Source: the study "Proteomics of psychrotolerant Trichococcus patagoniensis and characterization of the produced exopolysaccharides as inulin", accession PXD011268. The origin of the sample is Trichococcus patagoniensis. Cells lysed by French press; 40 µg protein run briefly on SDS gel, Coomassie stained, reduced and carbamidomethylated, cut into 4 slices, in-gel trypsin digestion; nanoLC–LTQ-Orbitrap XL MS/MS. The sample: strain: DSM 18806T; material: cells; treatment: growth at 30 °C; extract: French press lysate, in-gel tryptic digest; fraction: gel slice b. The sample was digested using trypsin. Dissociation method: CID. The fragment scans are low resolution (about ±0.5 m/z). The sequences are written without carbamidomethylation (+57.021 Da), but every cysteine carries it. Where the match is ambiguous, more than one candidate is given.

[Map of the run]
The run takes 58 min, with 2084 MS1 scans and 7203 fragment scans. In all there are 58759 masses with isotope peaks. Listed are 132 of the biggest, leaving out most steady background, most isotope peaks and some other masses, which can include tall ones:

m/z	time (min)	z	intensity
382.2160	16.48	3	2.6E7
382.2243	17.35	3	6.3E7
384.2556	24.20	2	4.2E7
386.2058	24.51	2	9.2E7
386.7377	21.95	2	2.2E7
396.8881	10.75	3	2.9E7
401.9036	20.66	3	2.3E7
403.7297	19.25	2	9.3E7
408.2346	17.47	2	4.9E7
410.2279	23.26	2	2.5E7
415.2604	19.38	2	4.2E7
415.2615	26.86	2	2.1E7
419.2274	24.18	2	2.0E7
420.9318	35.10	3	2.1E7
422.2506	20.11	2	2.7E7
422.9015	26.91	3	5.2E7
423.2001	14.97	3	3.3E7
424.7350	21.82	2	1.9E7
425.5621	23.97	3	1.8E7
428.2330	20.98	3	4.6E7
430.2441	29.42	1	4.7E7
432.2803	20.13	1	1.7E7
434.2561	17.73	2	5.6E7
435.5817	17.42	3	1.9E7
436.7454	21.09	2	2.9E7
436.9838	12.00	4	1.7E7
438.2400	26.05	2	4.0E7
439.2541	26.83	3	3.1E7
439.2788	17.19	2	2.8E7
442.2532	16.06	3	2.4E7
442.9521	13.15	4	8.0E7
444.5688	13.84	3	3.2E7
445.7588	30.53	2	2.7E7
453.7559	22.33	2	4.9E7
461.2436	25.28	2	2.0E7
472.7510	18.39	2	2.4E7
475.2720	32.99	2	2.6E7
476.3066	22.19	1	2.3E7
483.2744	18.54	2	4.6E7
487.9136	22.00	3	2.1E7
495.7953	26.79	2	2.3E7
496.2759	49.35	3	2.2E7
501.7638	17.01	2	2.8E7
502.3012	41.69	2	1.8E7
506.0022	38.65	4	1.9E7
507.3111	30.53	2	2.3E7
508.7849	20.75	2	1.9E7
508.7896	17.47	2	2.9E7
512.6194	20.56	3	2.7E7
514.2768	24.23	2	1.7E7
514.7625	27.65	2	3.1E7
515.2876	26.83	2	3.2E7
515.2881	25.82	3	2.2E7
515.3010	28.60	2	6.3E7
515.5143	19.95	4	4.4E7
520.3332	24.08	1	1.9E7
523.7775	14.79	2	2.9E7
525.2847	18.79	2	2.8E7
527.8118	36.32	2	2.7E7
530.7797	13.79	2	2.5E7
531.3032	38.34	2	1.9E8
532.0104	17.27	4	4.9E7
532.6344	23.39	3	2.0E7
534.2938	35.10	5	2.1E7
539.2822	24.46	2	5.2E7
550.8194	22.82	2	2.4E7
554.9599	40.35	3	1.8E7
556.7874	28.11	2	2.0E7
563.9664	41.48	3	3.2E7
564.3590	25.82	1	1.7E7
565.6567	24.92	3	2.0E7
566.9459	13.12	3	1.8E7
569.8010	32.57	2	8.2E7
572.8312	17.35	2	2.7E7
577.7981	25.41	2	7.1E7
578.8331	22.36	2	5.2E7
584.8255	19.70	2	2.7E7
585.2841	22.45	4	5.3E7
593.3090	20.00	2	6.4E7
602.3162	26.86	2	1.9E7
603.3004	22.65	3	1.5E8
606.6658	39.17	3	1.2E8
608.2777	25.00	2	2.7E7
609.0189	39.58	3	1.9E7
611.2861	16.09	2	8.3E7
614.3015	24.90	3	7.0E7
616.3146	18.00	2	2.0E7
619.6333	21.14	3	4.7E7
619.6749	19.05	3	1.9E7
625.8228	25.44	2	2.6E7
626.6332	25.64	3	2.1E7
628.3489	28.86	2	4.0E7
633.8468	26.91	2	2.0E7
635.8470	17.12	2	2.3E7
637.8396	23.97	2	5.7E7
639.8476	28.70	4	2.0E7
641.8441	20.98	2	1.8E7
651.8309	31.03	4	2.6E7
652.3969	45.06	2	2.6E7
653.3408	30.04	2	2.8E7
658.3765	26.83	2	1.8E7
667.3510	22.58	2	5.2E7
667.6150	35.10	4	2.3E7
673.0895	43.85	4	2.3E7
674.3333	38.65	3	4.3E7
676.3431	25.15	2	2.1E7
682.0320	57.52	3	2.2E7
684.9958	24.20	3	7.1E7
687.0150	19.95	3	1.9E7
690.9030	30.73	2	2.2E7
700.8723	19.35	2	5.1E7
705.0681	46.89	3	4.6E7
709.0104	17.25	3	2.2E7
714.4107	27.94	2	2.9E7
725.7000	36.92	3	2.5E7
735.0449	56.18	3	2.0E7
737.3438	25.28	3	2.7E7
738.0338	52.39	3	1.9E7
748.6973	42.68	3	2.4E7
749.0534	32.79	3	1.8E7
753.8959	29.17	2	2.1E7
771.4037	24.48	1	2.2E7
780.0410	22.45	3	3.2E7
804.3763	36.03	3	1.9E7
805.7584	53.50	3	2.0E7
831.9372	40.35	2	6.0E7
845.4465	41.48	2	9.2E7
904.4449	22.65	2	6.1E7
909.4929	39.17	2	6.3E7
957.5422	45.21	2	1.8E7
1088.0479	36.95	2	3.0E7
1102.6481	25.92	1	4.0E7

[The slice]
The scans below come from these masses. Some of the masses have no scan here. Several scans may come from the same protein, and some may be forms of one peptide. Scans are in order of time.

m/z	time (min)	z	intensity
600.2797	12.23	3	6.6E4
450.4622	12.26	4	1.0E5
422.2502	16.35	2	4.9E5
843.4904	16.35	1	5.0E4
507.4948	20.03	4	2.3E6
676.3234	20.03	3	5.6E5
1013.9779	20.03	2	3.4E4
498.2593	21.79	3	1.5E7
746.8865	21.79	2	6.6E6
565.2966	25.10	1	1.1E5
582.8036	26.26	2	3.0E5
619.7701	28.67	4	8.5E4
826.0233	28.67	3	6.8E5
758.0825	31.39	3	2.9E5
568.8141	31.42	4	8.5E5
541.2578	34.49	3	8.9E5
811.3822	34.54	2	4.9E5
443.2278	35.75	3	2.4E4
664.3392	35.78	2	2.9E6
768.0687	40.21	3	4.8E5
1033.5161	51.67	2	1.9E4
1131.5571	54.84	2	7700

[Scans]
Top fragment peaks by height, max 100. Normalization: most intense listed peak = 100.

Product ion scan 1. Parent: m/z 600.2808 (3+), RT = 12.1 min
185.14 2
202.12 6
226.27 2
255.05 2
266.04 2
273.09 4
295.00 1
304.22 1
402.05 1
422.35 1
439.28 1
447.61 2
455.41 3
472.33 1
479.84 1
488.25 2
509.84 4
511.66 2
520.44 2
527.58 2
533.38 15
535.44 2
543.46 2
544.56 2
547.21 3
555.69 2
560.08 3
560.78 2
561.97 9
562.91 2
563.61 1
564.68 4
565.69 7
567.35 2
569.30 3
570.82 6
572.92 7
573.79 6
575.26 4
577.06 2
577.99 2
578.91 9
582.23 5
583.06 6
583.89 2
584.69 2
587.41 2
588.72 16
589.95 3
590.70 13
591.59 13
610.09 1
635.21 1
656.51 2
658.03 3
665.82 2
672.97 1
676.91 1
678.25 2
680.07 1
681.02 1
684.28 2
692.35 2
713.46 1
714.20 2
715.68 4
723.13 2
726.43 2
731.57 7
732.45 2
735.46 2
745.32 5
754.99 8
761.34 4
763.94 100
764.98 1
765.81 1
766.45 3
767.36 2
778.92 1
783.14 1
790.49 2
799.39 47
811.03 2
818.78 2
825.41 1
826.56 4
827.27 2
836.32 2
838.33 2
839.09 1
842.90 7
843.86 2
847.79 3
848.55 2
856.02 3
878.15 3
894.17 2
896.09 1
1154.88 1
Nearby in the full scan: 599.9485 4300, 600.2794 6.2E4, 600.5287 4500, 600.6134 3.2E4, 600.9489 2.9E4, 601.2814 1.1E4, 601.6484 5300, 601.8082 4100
Annotated peaks: 202.12 -> b2 | 273.09 -> b3 | 533.38 -> y13 3+ | 572.92 -> b10 2+ | 658.03 -> y10 2+ | 763.94 -> y12 2+ | 799.39 -> y13 2+ | 842.90 -> y14 2+
Peptide matches:
1. NSAPDVEKM[Oxidation]RSEYEK (high)
Protein: Aminotransferase (C8U37_11723, A0A2T5IF34)

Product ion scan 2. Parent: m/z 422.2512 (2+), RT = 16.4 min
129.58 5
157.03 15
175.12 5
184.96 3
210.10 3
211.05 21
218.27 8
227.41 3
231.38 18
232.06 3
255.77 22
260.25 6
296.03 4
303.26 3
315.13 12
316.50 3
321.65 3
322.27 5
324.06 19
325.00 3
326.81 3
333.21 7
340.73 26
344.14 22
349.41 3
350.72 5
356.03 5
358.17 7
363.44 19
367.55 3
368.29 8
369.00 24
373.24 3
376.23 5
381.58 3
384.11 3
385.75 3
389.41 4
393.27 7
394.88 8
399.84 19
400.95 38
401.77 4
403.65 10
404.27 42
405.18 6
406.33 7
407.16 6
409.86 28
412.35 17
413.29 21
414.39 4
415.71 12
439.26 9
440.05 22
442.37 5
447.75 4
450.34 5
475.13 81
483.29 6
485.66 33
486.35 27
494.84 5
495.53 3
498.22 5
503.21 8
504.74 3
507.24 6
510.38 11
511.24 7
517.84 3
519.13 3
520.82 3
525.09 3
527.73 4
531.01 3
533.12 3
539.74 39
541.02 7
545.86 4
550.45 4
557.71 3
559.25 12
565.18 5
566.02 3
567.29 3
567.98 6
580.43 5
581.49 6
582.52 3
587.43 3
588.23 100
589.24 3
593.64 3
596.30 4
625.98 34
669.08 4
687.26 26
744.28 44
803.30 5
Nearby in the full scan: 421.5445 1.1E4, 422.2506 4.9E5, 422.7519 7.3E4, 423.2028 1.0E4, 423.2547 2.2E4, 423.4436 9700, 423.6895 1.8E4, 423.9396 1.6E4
Annotated peaks: 157.03 -> b2 | 315.13 -> y3-H2O | 344.14 -> y7 2+ | 369.00 -> b4 | 404.27 -> y4 | 405.18 -> y4 isotope | 413.29 -> parent-H2O 2+ | 440.05 -> b5 | 475.13 -> y5 | 588.23 -> y6 | 589.24 -> y6 isotope | 625.98 -> b7 | 687.26 -> y7 | 744.28 -> y8
Peptide matches:
1. VGVLAADAK (high)
Protein: Aminotransferase (C8U37_11723, A0A2T5IF34)

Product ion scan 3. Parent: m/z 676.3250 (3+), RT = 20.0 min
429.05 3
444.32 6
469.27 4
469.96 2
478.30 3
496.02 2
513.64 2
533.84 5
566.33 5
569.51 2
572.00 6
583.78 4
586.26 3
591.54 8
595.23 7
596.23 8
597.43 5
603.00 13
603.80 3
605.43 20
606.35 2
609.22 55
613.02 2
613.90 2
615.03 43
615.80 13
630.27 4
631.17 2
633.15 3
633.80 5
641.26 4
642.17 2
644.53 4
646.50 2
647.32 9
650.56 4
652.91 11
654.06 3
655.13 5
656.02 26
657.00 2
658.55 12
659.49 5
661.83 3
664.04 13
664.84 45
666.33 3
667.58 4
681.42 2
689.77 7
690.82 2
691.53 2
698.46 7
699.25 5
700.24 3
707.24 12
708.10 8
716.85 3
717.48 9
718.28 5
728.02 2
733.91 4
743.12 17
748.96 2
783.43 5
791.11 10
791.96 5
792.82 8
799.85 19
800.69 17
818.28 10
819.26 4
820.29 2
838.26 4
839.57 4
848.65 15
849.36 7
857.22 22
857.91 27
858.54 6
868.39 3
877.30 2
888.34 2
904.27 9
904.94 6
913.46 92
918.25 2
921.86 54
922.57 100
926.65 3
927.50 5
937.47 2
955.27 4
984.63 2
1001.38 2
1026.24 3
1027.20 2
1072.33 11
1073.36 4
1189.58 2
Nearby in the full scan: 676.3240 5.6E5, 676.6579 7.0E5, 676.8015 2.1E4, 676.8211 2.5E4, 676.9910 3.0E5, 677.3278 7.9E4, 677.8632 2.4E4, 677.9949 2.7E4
Annotated peaks: 429.05 -> b4 | 444.32 -> y4 | 595.23 -> y11 2+ | 596.23 -> b6-H2O or b11-H2O 2+ | 605.43 -> b11 2+ | 615.03 -> y17 3+ | 630.27 -> y6 | 631.17 -> y6 isotope | 652.91 -> y18 3+ | 656.02 -> b12 2+ | 664.04 -> y12 2+ | 707.24 -> y13 2+ | 717.48 -> y7 | 718.28 -> y7 isotope | 743.12 -> y14 2+ | 799.85 -> y15 2+ | 818.28 -> y8 | 819.26 -> y8 isotope | 838.26 -> b8 | 857.22 -> y16 2+ | 921.86 -> y17 2+ | 955.27 -> y9 | 1001.38 -> b9 | 1072.33 -> b10 | 1073.36 -> b10 isotope
Peptide matches:
1. AIEDNASHYAHTSGEIGVR (high)
Protein: Aminotransferase (C8U37_11723, A0A2T5IF34)

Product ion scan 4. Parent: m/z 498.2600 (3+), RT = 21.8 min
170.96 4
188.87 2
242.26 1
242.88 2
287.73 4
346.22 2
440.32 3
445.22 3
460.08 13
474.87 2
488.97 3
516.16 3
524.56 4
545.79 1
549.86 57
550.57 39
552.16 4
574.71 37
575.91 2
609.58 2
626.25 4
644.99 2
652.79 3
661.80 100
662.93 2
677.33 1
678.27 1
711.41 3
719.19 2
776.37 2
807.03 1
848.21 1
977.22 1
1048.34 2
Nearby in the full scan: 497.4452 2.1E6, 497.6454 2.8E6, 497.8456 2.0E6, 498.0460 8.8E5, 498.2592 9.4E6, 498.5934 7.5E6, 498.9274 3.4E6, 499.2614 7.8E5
Annotated peaks: 170.96 -> b2 | 346.22 -> y4 | 445.22 -> y5 | 460.08 -> y9-H2O 2+ | 488.97 -> b9 2+ | 516.16 -> y6 | 524.56 -> b10 2+ | 574.71 -> b11 2+ | 609.58 -> b12 2+ | 626.25 -> y12 2+ | 652.79 -> y13-H2O 2+ | 661.80 -> y13 2+ | 711.41 -> y14 2+ | 719.19 -> b7 | 848.21 -> b8 | 1048.34 -> b10
Peptide matches:
1. AVADKAYEEAVAAGK (high)
Protein: Isocitrate dehydrogenase [NADP] (C8U37_101225, A0A2T5IRE4)

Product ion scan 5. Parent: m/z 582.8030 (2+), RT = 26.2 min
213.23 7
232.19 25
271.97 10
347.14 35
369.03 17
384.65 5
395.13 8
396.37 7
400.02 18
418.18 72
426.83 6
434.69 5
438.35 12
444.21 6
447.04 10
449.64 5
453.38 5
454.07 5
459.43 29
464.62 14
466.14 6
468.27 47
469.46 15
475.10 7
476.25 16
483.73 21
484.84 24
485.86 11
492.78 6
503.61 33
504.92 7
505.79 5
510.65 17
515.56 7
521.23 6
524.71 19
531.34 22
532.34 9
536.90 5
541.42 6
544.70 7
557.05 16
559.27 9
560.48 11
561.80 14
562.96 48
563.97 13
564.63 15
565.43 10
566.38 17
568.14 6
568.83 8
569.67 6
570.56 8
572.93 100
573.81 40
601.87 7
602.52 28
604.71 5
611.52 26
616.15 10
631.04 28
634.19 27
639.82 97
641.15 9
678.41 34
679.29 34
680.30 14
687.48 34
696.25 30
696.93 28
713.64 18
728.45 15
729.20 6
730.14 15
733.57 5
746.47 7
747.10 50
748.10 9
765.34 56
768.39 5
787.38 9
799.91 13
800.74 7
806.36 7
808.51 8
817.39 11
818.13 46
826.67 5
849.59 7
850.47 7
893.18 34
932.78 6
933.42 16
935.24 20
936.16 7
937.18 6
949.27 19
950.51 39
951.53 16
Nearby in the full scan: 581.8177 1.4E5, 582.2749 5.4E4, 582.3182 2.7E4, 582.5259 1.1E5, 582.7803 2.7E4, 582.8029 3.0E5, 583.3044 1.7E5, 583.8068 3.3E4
Annotated peaks: 232.19 -> y2 | 271.97 -> b3 | 347.14 -> y3 | 400.02 -> b4 or y4-H2O | 418.18 -> y4 | 503.61 -> y9 2+ | 531.34 -> y5 | 532.34 -> y5 isotope | 562.96 -> b5 | 563.97 -> b5 isotope | 616.15 -> b6-H2O | 634.19 -> b6 | 729.20 -> b7-H2O | 765.34 -> y7 | 818.13 -> b8 | 893.18 -> y8 | 933.42 -> b9
Peptide matches:
1. SAIQYALAN[Deamidated]GR (high)
Protein: Isocitrate dehydrogenase [NADP] (C8U37_101225, A0A2T5IRE4)

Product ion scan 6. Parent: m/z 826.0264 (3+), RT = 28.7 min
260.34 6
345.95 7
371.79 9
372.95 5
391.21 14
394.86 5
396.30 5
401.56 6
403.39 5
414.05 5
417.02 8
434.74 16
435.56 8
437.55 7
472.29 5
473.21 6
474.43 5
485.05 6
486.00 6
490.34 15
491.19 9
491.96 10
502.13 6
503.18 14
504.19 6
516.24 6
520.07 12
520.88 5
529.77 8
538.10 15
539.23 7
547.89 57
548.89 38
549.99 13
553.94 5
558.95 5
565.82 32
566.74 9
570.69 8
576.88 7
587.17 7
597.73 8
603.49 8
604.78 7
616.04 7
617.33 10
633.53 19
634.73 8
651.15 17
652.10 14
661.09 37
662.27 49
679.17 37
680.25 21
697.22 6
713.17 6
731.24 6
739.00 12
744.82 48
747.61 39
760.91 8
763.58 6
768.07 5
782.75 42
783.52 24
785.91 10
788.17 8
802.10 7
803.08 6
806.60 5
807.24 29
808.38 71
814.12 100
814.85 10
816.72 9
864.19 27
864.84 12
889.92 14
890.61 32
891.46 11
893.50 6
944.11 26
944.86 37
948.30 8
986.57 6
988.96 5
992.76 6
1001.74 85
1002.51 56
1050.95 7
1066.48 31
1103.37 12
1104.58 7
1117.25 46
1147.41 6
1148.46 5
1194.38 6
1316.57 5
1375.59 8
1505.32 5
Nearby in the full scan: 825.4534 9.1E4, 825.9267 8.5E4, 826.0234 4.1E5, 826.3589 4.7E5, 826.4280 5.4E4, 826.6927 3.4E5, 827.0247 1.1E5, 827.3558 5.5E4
Annotated peaks: 503.18 -> y4 | 504.19 -> y4 isotope | 597.73 -> y10 2+ | 662.27 -> y11 2+ | 731.24 -> b6-H2O | 747.61 -> y13 2+ | 782.75 -> y14 2+ | 864.84 -> y15 2+ | 944.86 -> y16 2+ | 1001.74 -> y17 2+ | 1066.48 -> y18 2+ | 1117.25 -> y19 2+
Peptide matches:
1. ENTEDCYAGIEFEAQSEEAKR (high)
Protein: Isocitrate dehydrogenase [NADP] (C8U37_101225, A0A2T5IRE4)

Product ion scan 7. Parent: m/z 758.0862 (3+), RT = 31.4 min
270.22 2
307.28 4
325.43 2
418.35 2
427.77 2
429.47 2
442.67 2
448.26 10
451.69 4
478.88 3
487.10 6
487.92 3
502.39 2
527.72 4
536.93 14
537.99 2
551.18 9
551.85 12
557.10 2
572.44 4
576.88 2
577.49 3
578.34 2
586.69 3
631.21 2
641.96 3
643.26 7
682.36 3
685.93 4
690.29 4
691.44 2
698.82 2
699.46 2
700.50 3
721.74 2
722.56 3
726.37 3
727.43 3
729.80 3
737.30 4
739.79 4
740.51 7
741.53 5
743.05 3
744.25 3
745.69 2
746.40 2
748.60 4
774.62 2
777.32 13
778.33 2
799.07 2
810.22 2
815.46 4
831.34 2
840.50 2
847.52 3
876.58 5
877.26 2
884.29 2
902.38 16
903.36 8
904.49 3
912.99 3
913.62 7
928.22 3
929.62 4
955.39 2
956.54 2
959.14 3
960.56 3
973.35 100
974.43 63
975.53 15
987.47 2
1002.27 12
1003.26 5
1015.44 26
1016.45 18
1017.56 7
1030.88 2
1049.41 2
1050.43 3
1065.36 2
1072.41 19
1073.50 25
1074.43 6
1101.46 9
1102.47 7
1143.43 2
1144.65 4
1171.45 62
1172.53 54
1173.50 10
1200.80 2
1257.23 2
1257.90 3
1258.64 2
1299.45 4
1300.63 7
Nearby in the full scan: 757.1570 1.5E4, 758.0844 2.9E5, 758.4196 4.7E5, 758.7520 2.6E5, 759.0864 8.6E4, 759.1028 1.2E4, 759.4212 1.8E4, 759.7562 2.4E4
Annotated peaks: 448.26 -> y4 | 536.93 -> b10 2+ | 551.18 -> y10 2+ | 643.26 -> b5 | 685.93 -> y13 2+ | 698.82 -> b13 2+ | 744.25 -> b6 | 777.32 -> y7 | 778.33 -> y7 isotope | 815.46 -> y16 2+ | 831.34 -> b7 | 902.38 -> b8 | 903.36 -> b8 isotope | 912.99 -> b17 2+ | 973.35 -> y9 | 974.43 -> y9 isotope | 1002.27 -> y19 2+ | 1015.44 -> b9 | 1016.45 -> b9 isotope | 1049.41 -> b20 2+ | 1072.41 -> b10 | 1101.46 -> y10 | 1102.47 -> y10 isotope | 1171.45 -> b11 | 1172.53 -> b11 isotope
Peptide matches:
1. IRFPETSAIGVKPVSIEGSER (high)
Protein: Isocitrate dehydrogenase [NADP] (C8U37_101225, A0A2T5IRE4)

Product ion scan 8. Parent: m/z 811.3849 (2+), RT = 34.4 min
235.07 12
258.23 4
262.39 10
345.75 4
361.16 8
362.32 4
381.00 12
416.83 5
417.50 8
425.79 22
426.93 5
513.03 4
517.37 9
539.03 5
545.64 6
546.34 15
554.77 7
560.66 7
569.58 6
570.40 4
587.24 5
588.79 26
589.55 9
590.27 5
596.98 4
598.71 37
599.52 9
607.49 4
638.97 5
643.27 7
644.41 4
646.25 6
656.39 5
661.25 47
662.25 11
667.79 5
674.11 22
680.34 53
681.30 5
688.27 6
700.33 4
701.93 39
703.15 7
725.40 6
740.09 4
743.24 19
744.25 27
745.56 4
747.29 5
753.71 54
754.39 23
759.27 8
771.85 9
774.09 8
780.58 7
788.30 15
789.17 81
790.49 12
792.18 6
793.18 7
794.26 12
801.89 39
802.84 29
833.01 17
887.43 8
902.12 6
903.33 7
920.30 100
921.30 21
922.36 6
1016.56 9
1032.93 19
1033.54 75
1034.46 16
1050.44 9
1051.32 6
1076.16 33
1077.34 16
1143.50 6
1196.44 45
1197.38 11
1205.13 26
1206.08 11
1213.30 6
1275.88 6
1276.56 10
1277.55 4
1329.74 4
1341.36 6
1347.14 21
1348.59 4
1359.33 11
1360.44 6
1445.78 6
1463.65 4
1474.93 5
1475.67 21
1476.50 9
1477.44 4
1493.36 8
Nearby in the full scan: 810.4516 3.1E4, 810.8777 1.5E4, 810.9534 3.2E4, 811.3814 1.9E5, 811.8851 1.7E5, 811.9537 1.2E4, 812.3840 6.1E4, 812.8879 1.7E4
Annotated peaks: 345.75 -> y3 | 416.83 -> y4 | 425.79 -> b3 | 426.93 -> b3 isotope | 517.37 -> y9 2+ | 588.79 -> b4 | 598.71 -> y10 2+ | 661.25 -> y6 | 662.25 -> y6 isotope | 674.11 -> a5 or b11 2+ | 680.34 -> y11 2+ | 701.93 -> b5 | 753.71 -> y12 2+ | 789.17 -> y7 | 801.89 -> parent-H2O 2+ | 833.01 -> b6 | 902.12 -> y8-H2O | 920.30 -> y8 | 921.30 -> y8 isotope | 1033.54 -> y9 | 1034.46 -> y9 isotope | 1076.16 -> b8 | 1077.34 -> b8 isotope | 1196.44 -> y10 | 1197.38 -> y10 isotope | 1205.13 -> b9 | 1206.08 -> b9 isotope | 1341.36 -> y11-H2O | 1347.14 -> b11 | 1359.33 -> y11 | 1360.44 -> y11 isotope
Peptide matches:
1. DFYYLMKDEAAQK (high)
Protein: Isocitrate dehydrogenase [NADP] (C8U37_101225, A0A2T5IRE4)

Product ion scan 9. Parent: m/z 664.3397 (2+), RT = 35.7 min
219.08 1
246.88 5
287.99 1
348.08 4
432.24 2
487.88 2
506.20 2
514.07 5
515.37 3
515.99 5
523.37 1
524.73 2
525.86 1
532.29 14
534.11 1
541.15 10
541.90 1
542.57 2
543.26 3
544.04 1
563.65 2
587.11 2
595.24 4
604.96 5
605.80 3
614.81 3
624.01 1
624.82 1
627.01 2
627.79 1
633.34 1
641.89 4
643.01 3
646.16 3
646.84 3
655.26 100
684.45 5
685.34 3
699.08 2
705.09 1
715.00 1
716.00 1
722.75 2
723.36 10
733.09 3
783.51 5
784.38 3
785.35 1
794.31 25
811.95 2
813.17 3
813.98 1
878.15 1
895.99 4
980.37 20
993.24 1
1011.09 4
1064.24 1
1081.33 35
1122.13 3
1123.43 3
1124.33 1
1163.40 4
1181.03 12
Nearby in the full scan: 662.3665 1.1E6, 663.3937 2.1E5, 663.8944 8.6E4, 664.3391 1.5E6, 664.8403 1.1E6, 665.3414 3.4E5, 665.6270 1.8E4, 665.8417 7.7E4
Annotated peaks: 246.88 -> b2 | 348.08 -> b3 | 506.20 -> a4 | 515.99 -> b4-H2O | 532.29 -> y9-H2O 2+ | 541.15 -> y9 2+ | 587.11 -> b5-H2O | 595.24 -> y5 | 604.96 -> b5 | 614.81 -> y10 2+ | 655.26 -> parent-H2O 2+ | 723.36 -> y6 | 733.09 -> b6 | 794.31 -> y7 | 980.37 -> y8 | 1011.09 -> b8 | 1081.33 -> y9 | 1163.40 -> b10-H2O
Peptide matches:
1. VFTWAQYDAVK (high)
Protein: Isocitrate dehydrogenase [NADP] (C8U37_101225, A0A2T5IRE4)

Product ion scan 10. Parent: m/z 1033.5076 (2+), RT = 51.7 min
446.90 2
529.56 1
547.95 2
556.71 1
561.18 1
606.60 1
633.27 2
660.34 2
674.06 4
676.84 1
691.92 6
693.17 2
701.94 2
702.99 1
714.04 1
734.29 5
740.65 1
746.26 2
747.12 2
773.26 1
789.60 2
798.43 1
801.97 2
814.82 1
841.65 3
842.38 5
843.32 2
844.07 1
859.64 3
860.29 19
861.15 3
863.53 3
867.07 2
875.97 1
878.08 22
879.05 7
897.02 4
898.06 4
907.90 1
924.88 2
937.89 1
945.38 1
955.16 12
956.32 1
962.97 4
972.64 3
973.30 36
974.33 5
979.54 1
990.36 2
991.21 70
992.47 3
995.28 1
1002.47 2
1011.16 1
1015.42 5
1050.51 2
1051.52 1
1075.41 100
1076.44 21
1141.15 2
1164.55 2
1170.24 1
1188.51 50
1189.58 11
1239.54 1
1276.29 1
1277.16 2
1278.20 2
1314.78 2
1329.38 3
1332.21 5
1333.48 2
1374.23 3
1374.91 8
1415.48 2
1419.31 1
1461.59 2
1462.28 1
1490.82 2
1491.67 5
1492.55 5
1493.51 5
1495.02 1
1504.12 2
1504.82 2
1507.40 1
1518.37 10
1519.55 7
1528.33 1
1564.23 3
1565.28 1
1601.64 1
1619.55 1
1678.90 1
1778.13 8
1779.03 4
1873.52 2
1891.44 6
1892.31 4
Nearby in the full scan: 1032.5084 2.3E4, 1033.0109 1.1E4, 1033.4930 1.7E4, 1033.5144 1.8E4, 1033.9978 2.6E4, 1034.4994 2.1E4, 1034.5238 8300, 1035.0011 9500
Annotated peaks: 633.27 -> y5 | 674.06 -> b7-H2O | 691.92 -> b7 | 734.29 -> y6 | 860.29 -> b8-H2O | 861.15 -> b8-H2O isotope | 878.08 -> b8 | 879.05 -> b8 isotope | 973.30 -> b9-H2O | 974.33 -> b9-H2O isotope | 991.21 -> b9 | 1075.41 -> y9 | 1076.44 -> y9 isotope | 1188.51 -> y10 | 1189.58 -> y10 isotope | 1332.21 -> b12 | 1374.23 -> y11 | 1461.59 -> y12 | 1518.37 -> y13 | 1519.55 -> y13 isotope | 1564.23 -> b14 | 1565.28 -> b14 isotope | 1873.52 -> b17-H2O | 1891.44 -> b17 | 1892.31 -> b17 isotope
Peptide matches:
1. AFDLTGSWLPDETMDVIR (high)
Protein: Isocitrate dehydrogenase [NADP] (C8U37_101225, A0A2T5IRE4)

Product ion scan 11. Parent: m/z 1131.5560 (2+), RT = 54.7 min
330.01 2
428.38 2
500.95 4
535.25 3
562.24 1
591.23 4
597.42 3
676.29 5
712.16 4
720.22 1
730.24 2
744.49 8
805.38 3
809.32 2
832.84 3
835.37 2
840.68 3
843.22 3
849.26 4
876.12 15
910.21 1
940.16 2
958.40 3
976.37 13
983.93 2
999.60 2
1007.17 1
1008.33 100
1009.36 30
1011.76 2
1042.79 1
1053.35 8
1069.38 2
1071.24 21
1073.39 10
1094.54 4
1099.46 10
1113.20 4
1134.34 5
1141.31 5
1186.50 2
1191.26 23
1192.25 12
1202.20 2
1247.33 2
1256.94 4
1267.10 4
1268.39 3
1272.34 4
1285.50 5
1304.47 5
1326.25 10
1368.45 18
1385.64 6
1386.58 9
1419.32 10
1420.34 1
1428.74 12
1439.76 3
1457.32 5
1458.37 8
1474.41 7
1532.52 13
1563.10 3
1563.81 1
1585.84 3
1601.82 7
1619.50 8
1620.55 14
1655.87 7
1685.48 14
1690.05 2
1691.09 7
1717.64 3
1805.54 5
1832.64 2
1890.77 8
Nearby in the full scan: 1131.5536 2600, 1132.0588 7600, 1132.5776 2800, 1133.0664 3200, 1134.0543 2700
Annotated peaks: 676.29 -> y6 | 712.16 -> b7-H2O | 730.24 -> b7 | 843.22 -> b8 | 876.12 -> y8 | 958.40 -> b9 | 1008.33 -> y18 2+ | 1053.35 -> b10-H2O | 1071.24 -> b10 | 1191.26 -> y10 | 1192.25 -> y10 isotope | 1304.47 -> y11 | 1368.45 -> b12-H2O | 1386.58 -> b12 | 1419.32 -> y12 | 1420.34 -> y12 isotope | 1457.32 -> b13 | 1532.52 -> y13 | 1619.50 -> y14 | 1685.48 -> b15 | 1805.54 -> y16 | 1832.64 -> b16
Peptide matches:
1. FVPLDASLDIWEAEVM[Oxidation]GEPK (high)
Protein: Glycosyltransferase involved in cell wall biosynthesis (C8U37_102146, A0A2T5IQE9)

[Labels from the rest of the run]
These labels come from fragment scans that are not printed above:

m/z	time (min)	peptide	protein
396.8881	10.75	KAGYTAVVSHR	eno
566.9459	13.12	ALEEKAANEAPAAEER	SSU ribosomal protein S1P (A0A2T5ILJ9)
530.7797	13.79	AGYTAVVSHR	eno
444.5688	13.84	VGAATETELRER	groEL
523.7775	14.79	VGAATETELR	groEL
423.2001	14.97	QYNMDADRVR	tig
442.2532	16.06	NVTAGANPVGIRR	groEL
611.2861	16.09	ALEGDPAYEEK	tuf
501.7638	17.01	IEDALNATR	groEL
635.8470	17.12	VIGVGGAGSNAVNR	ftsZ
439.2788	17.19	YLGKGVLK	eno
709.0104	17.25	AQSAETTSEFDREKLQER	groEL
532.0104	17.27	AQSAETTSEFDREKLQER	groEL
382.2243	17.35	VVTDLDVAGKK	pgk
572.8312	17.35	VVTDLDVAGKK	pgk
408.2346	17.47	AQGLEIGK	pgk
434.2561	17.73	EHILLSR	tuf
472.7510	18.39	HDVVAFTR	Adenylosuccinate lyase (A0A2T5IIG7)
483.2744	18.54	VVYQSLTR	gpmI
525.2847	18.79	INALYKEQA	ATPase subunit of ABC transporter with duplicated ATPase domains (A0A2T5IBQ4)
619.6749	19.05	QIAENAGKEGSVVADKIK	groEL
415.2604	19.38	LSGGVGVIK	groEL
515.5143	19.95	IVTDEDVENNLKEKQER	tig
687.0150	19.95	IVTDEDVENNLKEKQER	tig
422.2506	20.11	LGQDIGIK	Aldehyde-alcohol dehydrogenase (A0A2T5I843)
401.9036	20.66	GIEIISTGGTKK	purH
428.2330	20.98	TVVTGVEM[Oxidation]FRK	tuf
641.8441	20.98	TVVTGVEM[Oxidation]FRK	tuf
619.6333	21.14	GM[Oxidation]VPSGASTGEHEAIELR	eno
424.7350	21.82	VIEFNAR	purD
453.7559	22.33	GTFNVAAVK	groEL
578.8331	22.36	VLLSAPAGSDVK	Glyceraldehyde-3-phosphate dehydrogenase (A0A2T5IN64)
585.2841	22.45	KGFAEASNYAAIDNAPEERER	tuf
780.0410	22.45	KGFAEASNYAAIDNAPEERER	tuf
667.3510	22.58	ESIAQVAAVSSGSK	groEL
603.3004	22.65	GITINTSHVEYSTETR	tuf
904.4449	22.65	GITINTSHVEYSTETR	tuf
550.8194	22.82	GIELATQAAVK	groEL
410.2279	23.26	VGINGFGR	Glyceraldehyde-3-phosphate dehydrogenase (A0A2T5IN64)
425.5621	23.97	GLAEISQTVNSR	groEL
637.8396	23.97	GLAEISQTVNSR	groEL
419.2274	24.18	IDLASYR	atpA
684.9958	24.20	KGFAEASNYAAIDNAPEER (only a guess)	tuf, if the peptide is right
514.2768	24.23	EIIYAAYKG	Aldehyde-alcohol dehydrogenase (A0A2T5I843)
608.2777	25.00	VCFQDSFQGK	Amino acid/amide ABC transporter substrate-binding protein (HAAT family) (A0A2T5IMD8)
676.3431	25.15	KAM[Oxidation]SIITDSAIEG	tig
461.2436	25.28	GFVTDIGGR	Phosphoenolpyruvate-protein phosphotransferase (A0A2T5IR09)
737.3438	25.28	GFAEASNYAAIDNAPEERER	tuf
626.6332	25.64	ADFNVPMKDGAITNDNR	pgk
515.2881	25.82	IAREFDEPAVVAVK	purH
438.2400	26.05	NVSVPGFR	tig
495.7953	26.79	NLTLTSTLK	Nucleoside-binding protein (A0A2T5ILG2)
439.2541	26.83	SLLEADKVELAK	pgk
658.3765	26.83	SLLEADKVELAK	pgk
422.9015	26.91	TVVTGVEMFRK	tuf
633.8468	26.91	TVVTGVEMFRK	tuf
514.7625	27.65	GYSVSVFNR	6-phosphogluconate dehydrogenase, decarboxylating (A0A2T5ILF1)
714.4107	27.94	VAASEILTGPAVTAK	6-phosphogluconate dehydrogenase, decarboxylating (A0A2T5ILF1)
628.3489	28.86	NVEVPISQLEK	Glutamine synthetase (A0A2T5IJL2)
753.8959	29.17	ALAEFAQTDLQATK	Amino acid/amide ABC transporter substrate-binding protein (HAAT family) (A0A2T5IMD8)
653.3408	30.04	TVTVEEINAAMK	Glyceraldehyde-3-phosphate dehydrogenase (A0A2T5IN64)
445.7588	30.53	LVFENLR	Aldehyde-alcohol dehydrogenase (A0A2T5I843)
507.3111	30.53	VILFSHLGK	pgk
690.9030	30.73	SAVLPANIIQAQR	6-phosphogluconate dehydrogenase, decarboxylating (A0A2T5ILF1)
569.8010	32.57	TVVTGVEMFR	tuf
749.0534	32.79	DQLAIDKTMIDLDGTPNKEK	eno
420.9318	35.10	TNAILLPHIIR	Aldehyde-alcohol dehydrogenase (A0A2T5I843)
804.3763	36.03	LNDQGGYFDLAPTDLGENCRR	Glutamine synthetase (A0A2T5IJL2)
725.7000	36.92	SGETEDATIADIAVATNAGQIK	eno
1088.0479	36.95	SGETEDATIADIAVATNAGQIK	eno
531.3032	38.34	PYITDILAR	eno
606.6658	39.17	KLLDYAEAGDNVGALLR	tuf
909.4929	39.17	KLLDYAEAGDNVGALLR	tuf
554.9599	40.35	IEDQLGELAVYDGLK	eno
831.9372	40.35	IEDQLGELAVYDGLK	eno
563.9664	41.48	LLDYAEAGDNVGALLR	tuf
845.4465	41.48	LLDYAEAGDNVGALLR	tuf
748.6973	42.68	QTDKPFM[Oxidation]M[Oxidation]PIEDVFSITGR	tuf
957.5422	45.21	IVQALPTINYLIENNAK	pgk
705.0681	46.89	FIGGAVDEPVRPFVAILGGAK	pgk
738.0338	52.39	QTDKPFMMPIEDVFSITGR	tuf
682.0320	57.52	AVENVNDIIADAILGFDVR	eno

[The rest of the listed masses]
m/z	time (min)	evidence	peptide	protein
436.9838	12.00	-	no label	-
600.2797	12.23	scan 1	NSAPDVEKM[Oxidation]RSEYEK	Aminotransferase (A0A2T5IF34)
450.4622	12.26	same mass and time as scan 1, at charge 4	NSAPDVEKM[Oxidation]RSEYEK	Aminotransferase (A0A2T5IF34)
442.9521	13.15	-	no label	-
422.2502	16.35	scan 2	VGVLAADAK	Aminotransferase (A0A2T5IF34)
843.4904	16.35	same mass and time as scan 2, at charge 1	VGVLAADAK	Aminotransferase (A0A2T5IF34)
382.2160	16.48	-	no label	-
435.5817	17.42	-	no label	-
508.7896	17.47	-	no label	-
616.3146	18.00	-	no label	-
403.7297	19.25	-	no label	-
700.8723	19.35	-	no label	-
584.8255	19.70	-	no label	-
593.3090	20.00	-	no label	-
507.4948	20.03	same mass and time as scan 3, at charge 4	AIEDNASHYAHTSGEIGVR	Aminotransferase (A0A2T5IF34)
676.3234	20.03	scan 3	AIEDNASHYAHTSGEIGVR	Aminotransferase (A0A2T5IF34)
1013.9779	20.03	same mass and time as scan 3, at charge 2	AIEDNASHYAHTSGEIGVR	Aminotransferase (A0A2T5IF34)
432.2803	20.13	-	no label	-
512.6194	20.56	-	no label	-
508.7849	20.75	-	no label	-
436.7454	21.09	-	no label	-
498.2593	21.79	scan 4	AVADKAYEEAVAAGK	Isocitrate dehydrogenase [NADP] (A0A2T5IRE4)
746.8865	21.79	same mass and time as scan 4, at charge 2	AVADKAYEEAVAAGK	Isocitrate dehydrogenase [NADP] (A0A2T5IRE4)
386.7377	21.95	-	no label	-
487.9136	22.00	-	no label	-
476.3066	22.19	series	likely a PEG-type polymer or detergent, one of a series with steps of C2H4O	-
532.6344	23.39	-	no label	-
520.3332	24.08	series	likely a PEG-type polymer or detergent, one of a series with steps of C2H4O	-
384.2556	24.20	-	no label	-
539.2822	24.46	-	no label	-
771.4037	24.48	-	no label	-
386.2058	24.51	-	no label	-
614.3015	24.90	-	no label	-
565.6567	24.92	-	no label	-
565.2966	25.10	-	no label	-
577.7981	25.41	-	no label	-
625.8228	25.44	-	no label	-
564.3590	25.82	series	likely a PEG-type polymer or detergent, one of a series with steps of C2H4O	-
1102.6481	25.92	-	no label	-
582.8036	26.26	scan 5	SAIQYALAN[Deamidated]GR	Isocitrate dehydrogenase [NADP] (A0A2T5IRE4)
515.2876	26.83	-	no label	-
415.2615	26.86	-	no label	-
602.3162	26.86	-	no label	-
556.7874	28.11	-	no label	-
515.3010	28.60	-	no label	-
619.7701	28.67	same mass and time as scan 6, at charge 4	ENTEDCYAGIEFEAQSEEAKR	Isocitrate dehydrogenase [NADP] (A0A2T5IRE4)
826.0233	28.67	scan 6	ENTEDCYAGIEFEAQSEEAKR	Isocitrate dehydrogenase [NADP] (A0A2T5IRE4)
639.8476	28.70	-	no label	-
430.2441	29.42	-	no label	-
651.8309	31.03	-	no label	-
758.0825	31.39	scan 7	IRFPETSAIGVKPVSIEGSER	Isocitrate dehydrogenase [NADP] (A0A2T5IRE4)
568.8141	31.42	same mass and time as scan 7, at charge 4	IRFPETSAIGVKPVSIEGSER	Isocitrate dehydrogenase [NADP] (A0A2T5IRE4)
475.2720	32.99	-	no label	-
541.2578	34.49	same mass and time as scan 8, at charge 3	DFYYLMKDEAAQK	Isocitrate dehydrogenase [NADP] (A0A2T5IRE4)
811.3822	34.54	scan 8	DFYYLMKDEAAQK	Isocitrate dehydrogenase [NADP] (A0A2T5IRE4)
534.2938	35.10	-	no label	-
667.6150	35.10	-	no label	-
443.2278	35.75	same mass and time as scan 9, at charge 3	VFTWAQYDAVK	Isocitrate dehydrogenase [NADP] (A0A2T5IRE4)
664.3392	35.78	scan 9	VFTWAQYDAVK	Isocitrate dehydrogenase [NADP] (A0A2T5IRE4)
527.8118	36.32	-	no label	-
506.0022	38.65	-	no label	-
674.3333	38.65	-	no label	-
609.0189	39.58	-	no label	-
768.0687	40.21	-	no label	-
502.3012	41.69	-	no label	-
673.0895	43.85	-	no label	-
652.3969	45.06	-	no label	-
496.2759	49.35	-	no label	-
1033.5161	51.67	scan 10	AFDLTGSWLPDETMDVIR	Isocitrate dehydrogenase [NADP] (A0A2T5IRE4)
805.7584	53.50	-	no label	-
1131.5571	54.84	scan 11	FVPLDASLDIWEAEVM[Oxidation]GEPK	Glycosyltransferase involved in cell wall biosynthesis (A0A2T5IQE9)
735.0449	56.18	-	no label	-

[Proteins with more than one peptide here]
- Scans 1, 2 and 3: 3 peptides of Aminotransferase (C8U37_11723, A0A2T5IF34). These scans cover residues 53-71, 242-250 and 280-294 of its 385 residues.
- Scans 4, 5, 6, 7, 8, 9 and 10: 7 peptides of Isocitrate dehydrogenase [NADP] (C8U37_101225, A0A2T5IRE4). These scans cover residues 67-84, 145-165, 179-199, 203-213, 248-258, 264-278 and 398-410 of its 424 residues.